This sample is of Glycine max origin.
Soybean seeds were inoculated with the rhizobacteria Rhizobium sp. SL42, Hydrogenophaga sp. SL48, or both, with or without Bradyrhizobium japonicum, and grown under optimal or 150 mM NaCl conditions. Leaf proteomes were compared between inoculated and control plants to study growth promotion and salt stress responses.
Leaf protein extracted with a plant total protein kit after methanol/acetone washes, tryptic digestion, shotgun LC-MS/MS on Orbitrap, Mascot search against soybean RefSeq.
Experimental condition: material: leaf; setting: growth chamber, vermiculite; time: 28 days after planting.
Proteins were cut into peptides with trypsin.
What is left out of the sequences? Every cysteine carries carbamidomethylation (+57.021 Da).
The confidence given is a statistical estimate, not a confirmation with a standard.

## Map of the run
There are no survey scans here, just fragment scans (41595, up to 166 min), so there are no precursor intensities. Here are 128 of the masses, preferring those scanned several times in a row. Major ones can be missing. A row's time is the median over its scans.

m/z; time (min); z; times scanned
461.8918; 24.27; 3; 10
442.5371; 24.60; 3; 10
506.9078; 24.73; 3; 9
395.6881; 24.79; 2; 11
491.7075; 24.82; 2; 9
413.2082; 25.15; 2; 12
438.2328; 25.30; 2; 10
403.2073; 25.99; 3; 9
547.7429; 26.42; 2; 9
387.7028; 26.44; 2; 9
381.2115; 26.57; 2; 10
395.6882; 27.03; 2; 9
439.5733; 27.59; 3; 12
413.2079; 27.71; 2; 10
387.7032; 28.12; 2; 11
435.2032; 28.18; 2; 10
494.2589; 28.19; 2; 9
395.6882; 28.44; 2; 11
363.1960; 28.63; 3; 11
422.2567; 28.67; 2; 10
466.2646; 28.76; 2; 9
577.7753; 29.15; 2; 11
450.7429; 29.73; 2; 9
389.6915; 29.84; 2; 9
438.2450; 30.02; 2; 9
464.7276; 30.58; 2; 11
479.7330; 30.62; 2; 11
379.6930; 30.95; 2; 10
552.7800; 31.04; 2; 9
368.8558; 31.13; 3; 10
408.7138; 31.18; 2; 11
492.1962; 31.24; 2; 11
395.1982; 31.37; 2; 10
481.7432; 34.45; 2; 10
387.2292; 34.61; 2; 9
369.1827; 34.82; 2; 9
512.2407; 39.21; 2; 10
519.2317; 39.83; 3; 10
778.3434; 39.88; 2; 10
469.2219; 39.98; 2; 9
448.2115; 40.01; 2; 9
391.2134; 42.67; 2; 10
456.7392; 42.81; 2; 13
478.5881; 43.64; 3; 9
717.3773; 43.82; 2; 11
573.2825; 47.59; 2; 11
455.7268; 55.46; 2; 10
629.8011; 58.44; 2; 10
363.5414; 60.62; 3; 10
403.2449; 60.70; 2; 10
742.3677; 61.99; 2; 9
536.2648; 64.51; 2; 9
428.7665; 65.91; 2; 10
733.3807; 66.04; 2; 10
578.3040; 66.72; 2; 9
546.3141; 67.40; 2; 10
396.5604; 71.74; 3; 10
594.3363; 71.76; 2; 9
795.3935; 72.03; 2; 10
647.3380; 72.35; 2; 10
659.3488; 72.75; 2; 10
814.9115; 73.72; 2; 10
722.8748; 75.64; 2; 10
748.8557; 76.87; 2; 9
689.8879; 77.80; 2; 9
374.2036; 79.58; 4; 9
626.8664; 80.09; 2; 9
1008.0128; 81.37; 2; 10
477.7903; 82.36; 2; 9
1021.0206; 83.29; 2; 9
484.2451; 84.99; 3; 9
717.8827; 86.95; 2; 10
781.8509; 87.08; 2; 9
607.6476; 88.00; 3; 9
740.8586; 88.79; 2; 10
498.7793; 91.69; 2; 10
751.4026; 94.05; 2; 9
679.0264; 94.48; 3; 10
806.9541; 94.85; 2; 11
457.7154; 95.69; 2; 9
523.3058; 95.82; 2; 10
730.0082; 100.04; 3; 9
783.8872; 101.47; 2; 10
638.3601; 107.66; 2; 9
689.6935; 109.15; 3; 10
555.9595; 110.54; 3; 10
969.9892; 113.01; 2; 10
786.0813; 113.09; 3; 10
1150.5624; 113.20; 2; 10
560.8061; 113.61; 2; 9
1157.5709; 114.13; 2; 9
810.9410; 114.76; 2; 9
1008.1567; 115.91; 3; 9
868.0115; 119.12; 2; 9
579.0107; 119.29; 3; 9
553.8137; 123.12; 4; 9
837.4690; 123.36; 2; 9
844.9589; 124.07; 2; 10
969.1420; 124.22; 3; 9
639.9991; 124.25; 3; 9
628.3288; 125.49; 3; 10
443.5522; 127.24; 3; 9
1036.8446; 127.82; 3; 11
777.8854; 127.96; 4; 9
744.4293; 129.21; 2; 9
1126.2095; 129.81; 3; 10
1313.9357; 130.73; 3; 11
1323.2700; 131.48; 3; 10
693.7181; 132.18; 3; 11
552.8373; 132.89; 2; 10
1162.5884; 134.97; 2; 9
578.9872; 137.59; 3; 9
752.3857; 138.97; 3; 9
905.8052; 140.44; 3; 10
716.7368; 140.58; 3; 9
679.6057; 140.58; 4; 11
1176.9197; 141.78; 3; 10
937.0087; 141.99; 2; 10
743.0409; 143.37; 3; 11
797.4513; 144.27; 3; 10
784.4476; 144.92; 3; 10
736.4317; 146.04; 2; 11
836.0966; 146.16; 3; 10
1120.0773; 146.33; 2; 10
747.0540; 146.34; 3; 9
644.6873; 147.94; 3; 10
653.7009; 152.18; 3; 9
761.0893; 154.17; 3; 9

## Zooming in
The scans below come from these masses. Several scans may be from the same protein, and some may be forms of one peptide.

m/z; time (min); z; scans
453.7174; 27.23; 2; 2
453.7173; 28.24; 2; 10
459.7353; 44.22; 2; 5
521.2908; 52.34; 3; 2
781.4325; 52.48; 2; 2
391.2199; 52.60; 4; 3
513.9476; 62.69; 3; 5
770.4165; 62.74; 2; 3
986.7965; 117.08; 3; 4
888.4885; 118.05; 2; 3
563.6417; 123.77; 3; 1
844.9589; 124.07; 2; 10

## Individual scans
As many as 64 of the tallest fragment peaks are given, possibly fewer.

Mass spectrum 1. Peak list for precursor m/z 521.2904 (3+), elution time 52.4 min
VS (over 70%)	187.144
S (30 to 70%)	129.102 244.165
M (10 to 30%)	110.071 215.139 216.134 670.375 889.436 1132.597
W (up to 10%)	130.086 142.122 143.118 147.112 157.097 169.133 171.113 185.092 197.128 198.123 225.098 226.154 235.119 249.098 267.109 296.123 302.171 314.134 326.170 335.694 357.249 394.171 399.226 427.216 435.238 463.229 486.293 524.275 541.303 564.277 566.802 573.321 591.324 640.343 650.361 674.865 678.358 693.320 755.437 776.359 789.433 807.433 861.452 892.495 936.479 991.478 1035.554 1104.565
Annotated peaks: 110.07 (H immonium), 129.10 (y1-18), 130.09 (y1-17), 147.11 (y1), 157.10 (int(PS-28)), 185.09 (int(PS)), 187.14 (a2), 197.13 (b2-18), 198.12 (int(SK-18)), 215.14 (b2), 216.13 (int(SK)), 226.15 (y2-18), 235.12 (int(HP)), 244.17 (y2), 249.10 (int(EH-18)), 267.11 (int(EH)), 296.12 (int(PSE-18)), 302.17 (b3), 314.13 (int(PSE)), 326.17 (int(PVE)), 335.69 (y6^2), 357.25 (y3), 427.22 (int(PSEL)), 463.23 (int(PVEH)), 486.29 (y4), 566.80 (y10^2), 573.32 (y5), 670.38 (y6), 807.43 (y7), 892.50 (b8), 936.48 (y8), 1035.55 (y9), 1132.60 (y10)
Potential peptides:
1. TISKPVEHPSELPK | near certain

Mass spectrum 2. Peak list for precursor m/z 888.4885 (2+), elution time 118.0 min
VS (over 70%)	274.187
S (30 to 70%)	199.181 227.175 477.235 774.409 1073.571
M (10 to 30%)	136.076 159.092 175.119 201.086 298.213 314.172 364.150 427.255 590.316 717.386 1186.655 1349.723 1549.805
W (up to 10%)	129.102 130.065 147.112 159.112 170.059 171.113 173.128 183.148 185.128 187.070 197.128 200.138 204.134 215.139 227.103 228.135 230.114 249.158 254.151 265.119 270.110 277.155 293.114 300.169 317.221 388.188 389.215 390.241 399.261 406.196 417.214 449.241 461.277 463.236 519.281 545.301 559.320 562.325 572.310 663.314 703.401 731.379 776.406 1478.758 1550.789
Annotated peaks: 136.08 (Y immonium), 159.09 (W immonium), 171.11 (int(IG)), 175.12 (y1), 185.13 (int(IA)), 199.18 (a2), 201.09 (int(AE)), 227.18 (b2), 228.14 (int(IGG)), 249.16 (int(YI-28)), 265.12 (int(EY-28)), 274.19 (y2), 277.16 (int(YI)), 293.11 (int(EY)), 298.21 (b3), 300.17 (int(IW)), 314.17 (int(IAE)), 364.15 (int(AEY)), 388.19 (int(EYI-18)), 389.22 (y3), 399.26 (a4), 406.20 (int(EYI)), 427.26 (b4), 463.24 (int(YIW)), 477.24 (int(IAEY)), 559.32 (y5), 562.33 (a5), 572.31 (b5-18), 590.32 (b5), 703.40 (b6), 717.39 (y7), 731.38 (y13-17^2), 774.41 (y8), 1073.57 (y10), 1186.66 (y11), 1349.72 (y12), 1478.76 (y13), 1549.81 (y14)
Potential peptides:
1. IIAEYIWIGGTGIDVR | near certain

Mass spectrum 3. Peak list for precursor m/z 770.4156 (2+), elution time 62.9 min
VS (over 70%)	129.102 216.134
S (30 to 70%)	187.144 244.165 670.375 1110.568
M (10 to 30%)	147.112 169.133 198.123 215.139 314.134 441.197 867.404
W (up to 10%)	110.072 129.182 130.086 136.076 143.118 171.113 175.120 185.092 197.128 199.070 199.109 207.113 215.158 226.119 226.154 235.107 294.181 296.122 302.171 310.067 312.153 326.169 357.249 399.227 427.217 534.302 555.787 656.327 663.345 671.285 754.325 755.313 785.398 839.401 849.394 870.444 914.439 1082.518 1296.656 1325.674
Annotated peaks: 129.10 (y1-18), 130.09 (y1-17), 147.11 (y1), 185.09 (int(PS)), 187.14 (a2), 197.13 (b2-18), 198.12 (int(SK-18)), 215.14 (b2), 216.13 (int(SK)), 226.15 (y2-18), 244.17 (y2), 296.12 (int(PSE-18)), 302.17 (b3), 314.13 (int(PSE)), 326.17 (int(PVE)), 357.25 (y3), 427.22 (b8-17^2), 441.20 (int(PVED)), 555.79 (y10^2), 663.35 (y12^2), 670.38 (y6), 785.40 (y7), 870.44 (b8), 914.44 (y8), 1110.57 (y10), 1296.66 (b12), 1325.67 (y12)
Potential peptides:
1. TISKPVEDPSELPK | near certain

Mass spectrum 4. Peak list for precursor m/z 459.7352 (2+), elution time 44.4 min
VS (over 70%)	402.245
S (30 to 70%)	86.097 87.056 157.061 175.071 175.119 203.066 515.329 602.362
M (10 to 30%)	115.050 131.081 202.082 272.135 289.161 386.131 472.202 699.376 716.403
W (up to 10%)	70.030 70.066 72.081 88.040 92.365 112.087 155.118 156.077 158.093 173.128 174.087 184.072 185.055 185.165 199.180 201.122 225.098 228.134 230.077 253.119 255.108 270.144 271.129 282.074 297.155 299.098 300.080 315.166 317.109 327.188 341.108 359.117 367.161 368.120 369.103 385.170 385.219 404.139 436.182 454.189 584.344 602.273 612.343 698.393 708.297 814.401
Annotated peaks: 86.10 (L/I immonium), 87.06 (N immonium), 88.04 (D immonium), 112.09 (R-17 immonium), 158.09 (y1-17), 173.13 (int(SI-28)), 174.09 (int(NS-28)), 175.07 (a2), 175.12 (y1), 184.07 (int(NS-18)), 185.06 (b2-18), 201.12 (int(SI)), 202.08 (int(NS)), 203.07 (b2), 228.13 (int(IN)), 230.08 (int(DN)), 272.14 (y2-17), 289.16 (y2), 297.16 (int(NSI-18)), 299.10 (b3-18), 300.08 (b3-17), 315.17 (int(NSI)), 317.11 (b3), 385.22 (y3-17), 386.13 (b4-18), 402.25 (y3), 404.14 (b4), 515.33 (y4), 602.36 (y5), 698.39 (y6-18), 699.38 (y6-17), 716.40 (y6), 814.40 (y7-17)
Potential peptides:
1. SDNSIINR | near certain

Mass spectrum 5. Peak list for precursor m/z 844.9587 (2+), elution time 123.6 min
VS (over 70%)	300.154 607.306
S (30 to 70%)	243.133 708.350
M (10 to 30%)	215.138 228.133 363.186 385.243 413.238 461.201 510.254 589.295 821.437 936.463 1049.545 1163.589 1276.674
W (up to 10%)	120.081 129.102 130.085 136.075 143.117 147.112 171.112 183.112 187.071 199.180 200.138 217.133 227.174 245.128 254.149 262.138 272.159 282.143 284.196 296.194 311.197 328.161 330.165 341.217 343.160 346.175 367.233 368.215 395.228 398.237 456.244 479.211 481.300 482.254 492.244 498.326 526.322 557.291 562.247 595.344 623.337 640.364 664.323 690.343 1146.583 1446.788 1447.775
Annotated peaks: 120.08 (F immonium), 129.10 (y1-18), 130.09 (y1-17), 143.12 (int(GL-28)), 147.11 (y1), 171.11 (int(GL)), 187.07 (int(EG)), 199.18 (int(LL-28)), 200.14 (int(LN-28)), 215.14 (a2), 217.13 (int(PF-28)), 227.17 (int(LL)), 228.13 (int(LN)), 243.13 (b2), 245.13 (int(PF)), 262.14 (y2), 272.16 (a3), 282.14 (b3-18), 284.20 (int(GLL)), 300.15 (b3), 328.16 (int(TPF-18)), 330.17 (int(DIT)), 341.22 (int(LLN)), 343.16 (int(NLD)), 346.18 (int(TPF)), 363.19 (y3), 385.24 (a4), 395.23 (b4-18), 398.24 (int(GLLN)), 413.24 (b4), 456.24 (int(LNLD)), 461.20 (int(PFTD)), 492.24 (y4-18), 498.33 (a5), 510.25 (y4), 526.32 (b5), 589.30 (y5-18), 607.31 (y5), 623.34 (b6-17), 640.36 (b6), 690.34 (y6-18), 708.35 (y6), 821.44 (y7), 936.46 (y8), 1049.55 (y9), 1163.59 (y10), 1276.67 (y11), 1446.79 (y13)
Potential peptides:
1. LEGLLNLDITPFTDK | near certain

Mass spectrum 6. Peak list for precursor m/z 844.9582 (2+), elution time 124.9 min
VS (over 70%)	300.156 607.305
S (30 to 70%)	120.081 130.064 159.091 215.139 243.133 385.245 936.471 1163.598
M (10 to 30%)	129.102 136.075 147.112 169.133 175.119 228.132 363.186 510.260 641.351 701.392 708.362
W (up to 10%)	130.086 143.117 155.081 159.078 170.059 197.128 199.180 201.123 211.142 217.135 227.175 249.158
Same precursor as scan 5. The peaks in common include that scan's b3, y1, y3, y4, y5, y6, y8 and y10.
Annotated peaks: 120.08 (F immonium), 129.10 (y1-18), 130.09 (y1-17), 147.11 (y1), 199.18 (int(LL-28)), 215.14 (a2), 227.18 (int(LL)), 228.13 (int(LN)), 243.13 (b2), 300.16 (b3), 363.19 (y3), 510.26 (y4), 607.31 (y5), 708.36 (y6), 936.47 (y8), 1163.60 (y10)
Potential peptides:
1. LEGLLNLDITPFTDK | near certain

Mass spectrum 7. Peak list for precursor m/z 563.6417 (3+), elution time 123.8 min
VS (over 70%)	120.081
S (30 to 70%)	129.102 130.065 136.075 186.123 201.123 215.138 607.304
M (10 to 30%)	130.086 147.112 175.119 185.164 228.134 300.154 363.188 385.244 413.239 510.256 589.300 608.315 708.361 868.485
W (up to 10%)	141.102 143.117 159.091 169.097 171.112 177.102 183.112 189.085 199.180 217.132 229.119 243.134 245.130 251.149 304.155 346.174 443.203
The same neutral mass as scan 5, in a different charge state and at about the same time. Recurring here: that scan's b2, b3, b4, y1, y3, y4, y5 and y6.
Annotated peaks: 120.08 (F immonium), 129.10 (y1-18), 130.09 (y1-17), 143.12 (int(GL-28)), 147.11 (y1), 171.11 (int(GL)), 201.12 (int(LD-28)), 215.14 (a2), 217.13 (int(PF-28)), 228.13 (int(LN)), 229.12 (int(LD)), 243.13 (b2), 245.13 (int(PF)), 300.15 (b3), 304.16 (y5^2), 346.17 (y6-17^2), 363.19 (y3), 385.24 (a4), 413.24 (b4), 510.26 (y4), 589.30 (y5-18), 607.30 (y5), 708.36 (y6), 868.49 (b8)
Potential peptides:
1. LEGLLNLDITPFTDK | near certain

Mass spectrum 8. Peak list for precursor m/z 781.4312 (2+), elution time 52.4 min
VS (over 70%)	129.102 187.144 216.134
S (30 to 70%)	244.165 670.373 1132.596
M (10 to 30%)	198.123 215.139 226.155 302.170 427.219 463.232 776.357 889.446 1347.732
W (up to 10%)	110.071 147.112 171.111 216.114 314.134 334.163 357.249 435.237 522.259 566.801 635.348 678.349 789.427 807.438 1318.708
The same neutral mass as scan 1, in a different charge state and at about the same time. The peaks in common include that scan's b3, y1, y2, y3, y6, y7, y10 and y10^2.
Annotated peaks: 110.07 (H immonium), 129.10 (y1-18), 147.11 (y1), 187.14 (a2), 198.12 (int(SK-18)), 215.14 (b2), 216.13 (int(SK)), 226.16 (y2-18), 244.17 (y2), 302.17 (b3), 314.13 (int(PSE)), 357.25 (y3), 427.22 (int(PSEL)), 463.23 (int(PVEH)), 566.80 (y10^2), 670.37 (y6), 789.43 (y7-18), 807.44 (y7), 1132.60 (y10), 1318.71 (b12), 1347.73 (y12)
Potential peptides:
1. TISKPVEHPSELPK | near certain

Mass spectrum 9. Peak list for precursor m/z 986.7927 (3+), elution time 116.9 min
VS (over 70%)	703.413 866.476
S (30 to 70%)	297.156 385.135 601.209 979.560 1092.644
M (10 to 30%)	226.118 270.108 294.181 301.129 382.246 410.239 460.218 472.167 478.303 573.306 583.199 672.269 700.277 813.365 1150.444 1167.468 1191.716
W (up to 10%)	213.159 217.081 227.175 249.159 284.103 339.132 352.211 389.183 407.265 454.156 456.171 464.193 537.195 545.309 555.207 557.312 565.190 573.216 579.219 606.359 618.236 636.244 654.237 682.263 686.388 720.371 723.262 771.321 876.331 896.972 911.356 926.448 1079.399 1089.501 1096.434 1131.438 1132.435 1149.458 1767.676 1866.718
Annotated peaks: 213.16 (int(VI)), 217.08 (int(SE)), 226.12 (int(PQ)), 227.18 (int(IL)), 270.11 (int(PGD)), 284.10 (b2-17), 294.18 (y2), 297.16 (int(QAP)), 301.13 (b2), 352.21 (y6^2), 385.14 (int(PGDD)), 389.18 (int(YPQ)), 407.27 (y3), 410.24 (int(PQAI)), 460.22 (int(YPQA)), 464.19 (b3), 472.17 (int(PGDDS)), 478.30 (y4), 579.22 (b4), 601.21 (int(PGDDSE)), 606.36 (y5), 618.24 (b5-18), 636.24 (b5), 686.39 (y6-17), 703.41 (y6), 866.48 (y7), 911.36 (b8), 979.56 (y8), 1079.40 (b10-17), 1092.64 (y9), 1096.43 (b10), 1149.46 (b11-18), 1150.44 (b11-17), 1167.47 (b11), 1191.72 (y10), 1767.68 (b17)
Potential peptides:
1. WNYDGSSTGQAPGDDSEVILYPQAIFK | very likely

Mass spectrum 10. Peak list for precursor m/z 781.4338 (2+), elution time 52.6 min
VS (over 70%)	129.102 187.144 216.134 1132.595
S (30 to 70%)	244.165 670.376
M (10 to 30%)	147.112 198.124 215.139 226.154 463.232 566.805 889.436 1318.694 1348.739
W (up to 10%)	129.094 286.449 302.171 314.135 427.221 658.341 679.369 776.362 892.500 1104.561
Same neutral mass as scan 1, at another charge and at about the same time. Recurring here: scan 1's b2, b3, y1, y2, y6, y10 and y10^2.
Annotated peaks: 129.10 (y1-18), 147.11 (y1), 187.14 (a2), 198.12 (int(SK-18)), 215.14 (b2), 216.13 (int(SK)), 226.15 (y2-18), 244.17 (y2), 302.17 (b3), 314.14 (int(PSE)), 427.22 (int(PSEL)), 463.23 (int(PVEH)), 566.81 (y10^2), 670.38 (y6), 1132.60 (y10), 1318.69 (b12)
Potential peptides:
1. TISKPVEHPSELPK | very likely

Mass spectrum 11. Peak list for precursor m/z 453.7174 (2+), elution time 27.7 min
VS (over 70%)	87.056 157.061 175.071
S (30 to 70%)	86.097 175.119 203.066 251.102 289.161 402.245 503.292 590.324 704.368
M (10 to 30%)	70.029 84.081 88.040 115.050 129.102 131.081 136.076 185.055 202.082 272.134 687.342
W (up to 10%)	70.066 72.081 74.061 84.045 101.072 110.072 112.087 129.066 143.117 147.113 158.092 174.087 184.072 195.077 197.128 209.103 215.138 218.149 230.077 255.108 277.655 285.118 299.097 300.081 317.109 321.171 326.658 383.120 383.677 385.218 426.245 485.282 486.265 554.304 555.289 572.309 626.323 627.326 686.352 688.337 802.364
Annotated peaks: 74.06 (T immonium), 86.10 (L/I immonium), 87.06 (N immonium), 88.04 (D immonium), 112.09 (R-17 immonium), 158.09 (y1-17), 174.09 (int(NS-28)), 175.07 (a2), 175.12 (y1), 184.07 (int(NS-18)), 185.06 (b2-18), 197.13 (int(TI-18)), 202.08 (int(NS)), 203.07 (b2), 215.14 (int(TI)), 230.08 (int(DN)), 272.13 (y2-17), 289.16 (y2), 299.10 (b3-18), 300.08 (b3-17), 317.11 (b3), 385.22 (y3-17), 402.25 (y3), 485.28 (y4-18), 486.27 (y4-17), 503.29 (y4), 572.31 (y5-18), 590.32 (y5), 686.35 (y6-18), 687.34 (y6-17), 704.37 (y6), 802.36 (y7-17)
Potential peptides:
1. SDNSTINR | near certain

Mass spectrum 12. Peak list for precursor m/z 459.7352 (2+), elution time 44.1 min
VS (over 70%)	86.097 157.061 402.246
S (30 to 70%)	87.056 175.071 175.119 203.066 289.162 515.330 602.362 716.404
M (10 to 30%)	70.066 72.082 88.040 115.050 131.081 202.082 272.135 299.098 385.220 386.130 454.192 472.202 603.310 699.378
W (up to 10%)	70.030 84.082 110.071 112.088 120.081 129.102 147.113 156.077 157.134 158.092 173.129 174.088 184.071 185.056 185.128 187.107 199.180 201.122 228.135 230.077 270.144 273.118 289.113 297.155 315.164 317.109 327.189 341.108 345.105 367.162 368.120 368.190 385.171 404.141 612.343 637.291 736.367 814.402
Same precursor as scan 4 and at about the same time. Shared peaks include that scan's b3, b4, y1, y2, y3, y4, y5 and y6.
Annotated peaks: 86.10 (L/I immonium), 87.06 (N immonium), 88.04 (D immonium), 112.09 (R-17 immonium), 158.09 (y1-17), 173.13 (int(SI-28)), 174.09 (int(NS-28)), 175.07 (a2), 175.12 (y1), 184.07 (int(NS-18)), 185.06 (b2-18), 201.12 (int(SI)), 202.08 (int(NS)), 203.07 (b2), 228.14 (int(IN)), 230.08 (int(DN)), 272.14 (y2-17), 289.11 (a3), 289.16 (y2), 297.16 (int(NSI-18)), 299.10 (b3-18), 315.16 (int(NSI)), 317.11 (b3), 385.22 (y3-17), 386.13 (b4-18), 402.25 (y3), 404.14 (b4), 515.33 (y4), 602.36 (y5), 699.38 (y6-17), 716.40 (y6), 814.40 (y7-17)
Potential peptides:
1. SDNSIINR | near certain

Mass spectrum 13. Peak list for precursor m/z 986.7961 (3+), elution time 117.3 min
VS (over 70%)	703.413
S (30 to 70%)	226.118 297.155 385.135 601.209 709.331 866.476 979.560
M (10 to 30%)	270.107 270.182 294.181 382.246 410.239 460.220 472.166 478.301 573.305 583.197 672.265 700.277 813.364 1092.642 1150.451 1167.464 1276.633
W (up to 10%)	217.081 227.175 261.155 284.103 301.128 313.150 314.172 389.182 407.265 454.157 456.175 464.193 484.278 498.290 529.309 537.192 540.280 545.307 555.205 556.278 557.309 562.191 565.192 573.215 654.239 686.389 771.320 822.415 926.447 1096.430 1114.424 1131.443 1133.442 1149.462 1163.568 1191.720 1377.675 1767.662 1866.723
The same precursor as scan 9 and at about the same time. Recurring here: that scan's y2, y3, y4, y6, y7, y8, y9 and y10.
Annotated peaks: 217.08 (int(SE)), 226.12 (int(PQ)), 227.18 (int(IL)), 270.11 (int(PGD)), 284.10 (b2-17), 294.18 (y2), 297.16 (int(QAP)), 301.13 (b2), 385.14 (int(PGDD)), 389.18 (int(YPQ)), 407.27 (y3), 410.24 (int(PQAI)), 460.22 (int(YPQA)), 464.19 (b3), 472.17 (int(PGDDS)), 478.30 (y4), 557.31 (int(PQAIF)), 562.19 (b4-17), 601.21 (int(PGDDSE)), 686.39 (y6-17), 703.41 (y6), 866.48 (y7), 979.56 (y8), 1092.64 (y9), 1096.43 (b10), 1149.46 (b11-18), 1150.45 (b11-17), 1167.46 (b11), 1191.72 (y10), 1767.66 (b17), 1866.72 (b18)
Potential peptides:
1. WNYDGSSTGQAPGDDSEVILYPQAIFK | very likely

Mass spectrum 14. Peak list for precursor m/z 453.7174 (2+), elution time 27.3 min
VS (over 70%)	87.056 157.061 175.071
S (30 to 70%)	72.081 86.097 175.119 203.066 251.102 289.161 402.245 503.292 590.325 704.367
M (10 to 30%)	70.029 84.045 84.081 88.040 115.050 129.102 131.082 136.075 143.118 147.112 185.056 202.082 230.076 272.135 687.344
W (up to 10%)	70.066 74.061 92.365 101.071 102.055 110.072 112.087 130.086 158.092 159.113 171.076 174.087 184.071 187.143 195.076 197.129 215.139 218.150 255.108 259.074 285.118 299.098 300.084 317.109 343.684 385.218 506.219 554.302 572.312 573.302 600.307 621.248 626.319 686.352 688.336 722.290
The same precursor as scan 11 and at about the same time. Recurring here: scan 11's b2, b3, y1, y2, y3, y4, y5 and y6.
Annotated peaks: 74.06 (T immonium), 86.10 (L/I immonium), 87.06 (N immonium), 88.04 (D immonium), 112.09 (R-17 immonium), 158.09 (y1-17), 174.09 (int(NS-28)), 175.07 (a2), 175.12 (y1), 184.07 (int(NS-18)), 185.06 (b2-18), 187.14 (int(TI-28)), 197.13 (int(TI-18)), 202.08 (int(NS)), 203.07 (b2), 215.14 (int(TI)), 230.08 (int(DN)), 272.14 (y2-17), 289.16 (y2), 299.10 (b3-18), 300.08 (b3-17), 317.11 (b3), 343.68 (y6-18^2), 385.22 (y3-17), 402.25 (y3), 503.29 (y4), 572.31 (y5-18), 573.30 (y5-17), 590.33 (y5), 686.35 (y6-18), 687.34 (y6-17), 704.37 (y6)
Potential peptides:
1. SDNSTINR | near certain

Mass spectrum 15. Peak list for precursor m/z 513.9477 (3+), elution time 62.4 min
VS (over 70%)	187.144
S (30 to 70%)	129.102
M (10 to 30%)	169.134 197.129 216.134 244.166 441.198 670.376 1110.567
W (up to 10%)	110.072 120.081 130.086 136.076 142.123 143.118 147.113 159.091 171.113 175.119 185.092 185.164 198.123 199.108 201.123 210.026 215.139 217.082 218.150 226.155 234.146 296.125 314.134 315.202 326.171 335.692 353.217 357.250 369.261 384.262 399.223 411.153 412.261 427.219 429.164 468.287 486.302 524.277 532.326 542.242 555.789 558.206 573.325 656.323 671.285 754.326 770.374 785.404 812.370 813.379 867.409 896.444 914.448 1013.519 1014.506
Same neutral mass as scan 3, in a different charge state. The peaks in common include scan 3's y1, y2, y3, y6, y7, y8, y10 and y10^2.
Annotated peaks: 129.10 (y1-18), 130.09 (y1-17), 147.11 (y1), 185.09 (int(PS)), 187.14 (a2), 197.13 (b2-18), 198.12 (int(SK-18)), 201.12 (int(IS)), 215.14 (b2), 216.13 (int(SK)), 217.08 (int(SE)), 226.16 (y2-18), 244.17 (y2), 296.13 (int(PSE-18)), 314.13 (int(PSE)), 326.17 (int(PVE)), 335.69 (y6^2), 357.25 (y3), 427.22 (b8-17^2), 429.16 (int(EDPS)), 441.20 (int(PVED)), 468.29 (y4-18), 555.79 (y10^2), 573.33 (y5), 670.38 (y6), 785.40 (y7), 896.44 (y8-18), 914.45 (y8), 1013.52 (y9), 1110.57 (y10)
Potential peptides:
1. TISKPVEDPSELPK | near certain

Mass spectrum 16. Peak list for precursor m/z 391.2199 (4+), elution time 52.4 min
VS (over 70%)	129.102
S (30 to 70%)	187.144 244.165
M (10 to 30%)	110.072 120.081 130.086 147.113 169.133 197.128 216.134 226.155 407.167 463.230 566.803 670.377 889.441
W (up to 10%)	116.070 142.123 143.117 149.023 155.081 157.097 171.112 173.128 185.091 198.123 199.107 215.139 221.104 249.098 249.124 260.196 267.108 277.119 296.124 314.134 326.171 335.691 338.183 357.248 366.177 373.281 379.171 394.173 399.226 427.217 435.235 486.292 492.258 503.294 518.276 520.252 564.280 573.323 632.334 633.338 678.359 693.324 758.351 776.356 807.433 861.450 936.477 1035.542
Same neutral mass as scan 1, at another charge and at about the same time. Recurring here: scan 1's y4, y5, y6, y6^2, y7, y8, y9 and y10^2.
Annotated peaks: 110.07 (H immonium), 129.10 (y1-18), 130.09 (y1-17), 147.11 (y1), 187.14 (a2), 197.13 (b2-18), 215.14 (b2), 226.16 (y2-18), 244.17 (y2), 296.12 (int(PSE-18)), 314.13 (int(PSE)), 326.17 (int(PVE)), 335.69 (y6^2), 357.25 (y3), 366.18 (int(VEH)), 427.22 (int(PSEL)), 463.23 (int(PVEH)), 486.29 (y4), 518.28 (y9^2), 566.80 (y10^2), 573.32 (y5), 670.38 (y6), 807.43 (y7), 936.48 (y8), 1035.54 (y9)
Potential peptides:
1. TISKPVEHPSELPK | near certain

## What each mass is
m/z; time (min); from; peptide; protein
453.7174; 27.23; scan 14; SDNSTINR; a variant or close relative of Glutamine synthetase (I1MFC4)
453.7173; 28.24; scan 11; SDNSTINR; a variant or close relative of Glutamine synthetase (I1MFC4)
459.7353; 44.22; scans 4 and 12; SDNSIINR; Glutamine synthetase (I1MFC4)
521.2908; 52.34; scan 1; TISKPVEHPSELPK; Glutamine synthetase (I1MFC4)
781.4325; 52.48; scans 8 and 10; TISKPVEHPSELPK; Glutamine synthetase (I1MFC4)
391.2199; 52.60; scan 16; TISKPVEHPSELPK; Glutamine synthetase (I1MFC4)
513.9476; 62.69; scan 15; TISKPVEDPSELPK; a variant or close relative of Glutamine synthetase (I1MFC4)
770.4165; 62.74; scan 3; TISKPVEDPSELPK; a variant or close relative of Glutamine synthetase (I1MFC4)
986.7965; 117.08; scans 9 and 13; WNYDGSSTGQAPGDDSEVILYPQAIFK; Glutamine synthetase (I1MFC4)
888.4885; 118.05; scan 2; IIAEYIWIGGTGIDVR; Glutamine synthetase (I1MFC4)
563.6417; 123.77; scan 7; LEGLLNLDITPFTDK; Glutamine synthetase (I1MFC4)
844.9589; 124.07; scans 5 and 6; LEGLLNLDITPFTDK; Glutamine synthetase (I1MFC4)

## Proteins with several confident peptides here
- Scans 1, 2, 3, 4, 5, 6, 7, 8, 9, 10, 11, 12, 13, 14, 15 and 16: 7 peptides of Glutamine synthetase (LOC100780873, I1MFC4) or of its close relatives.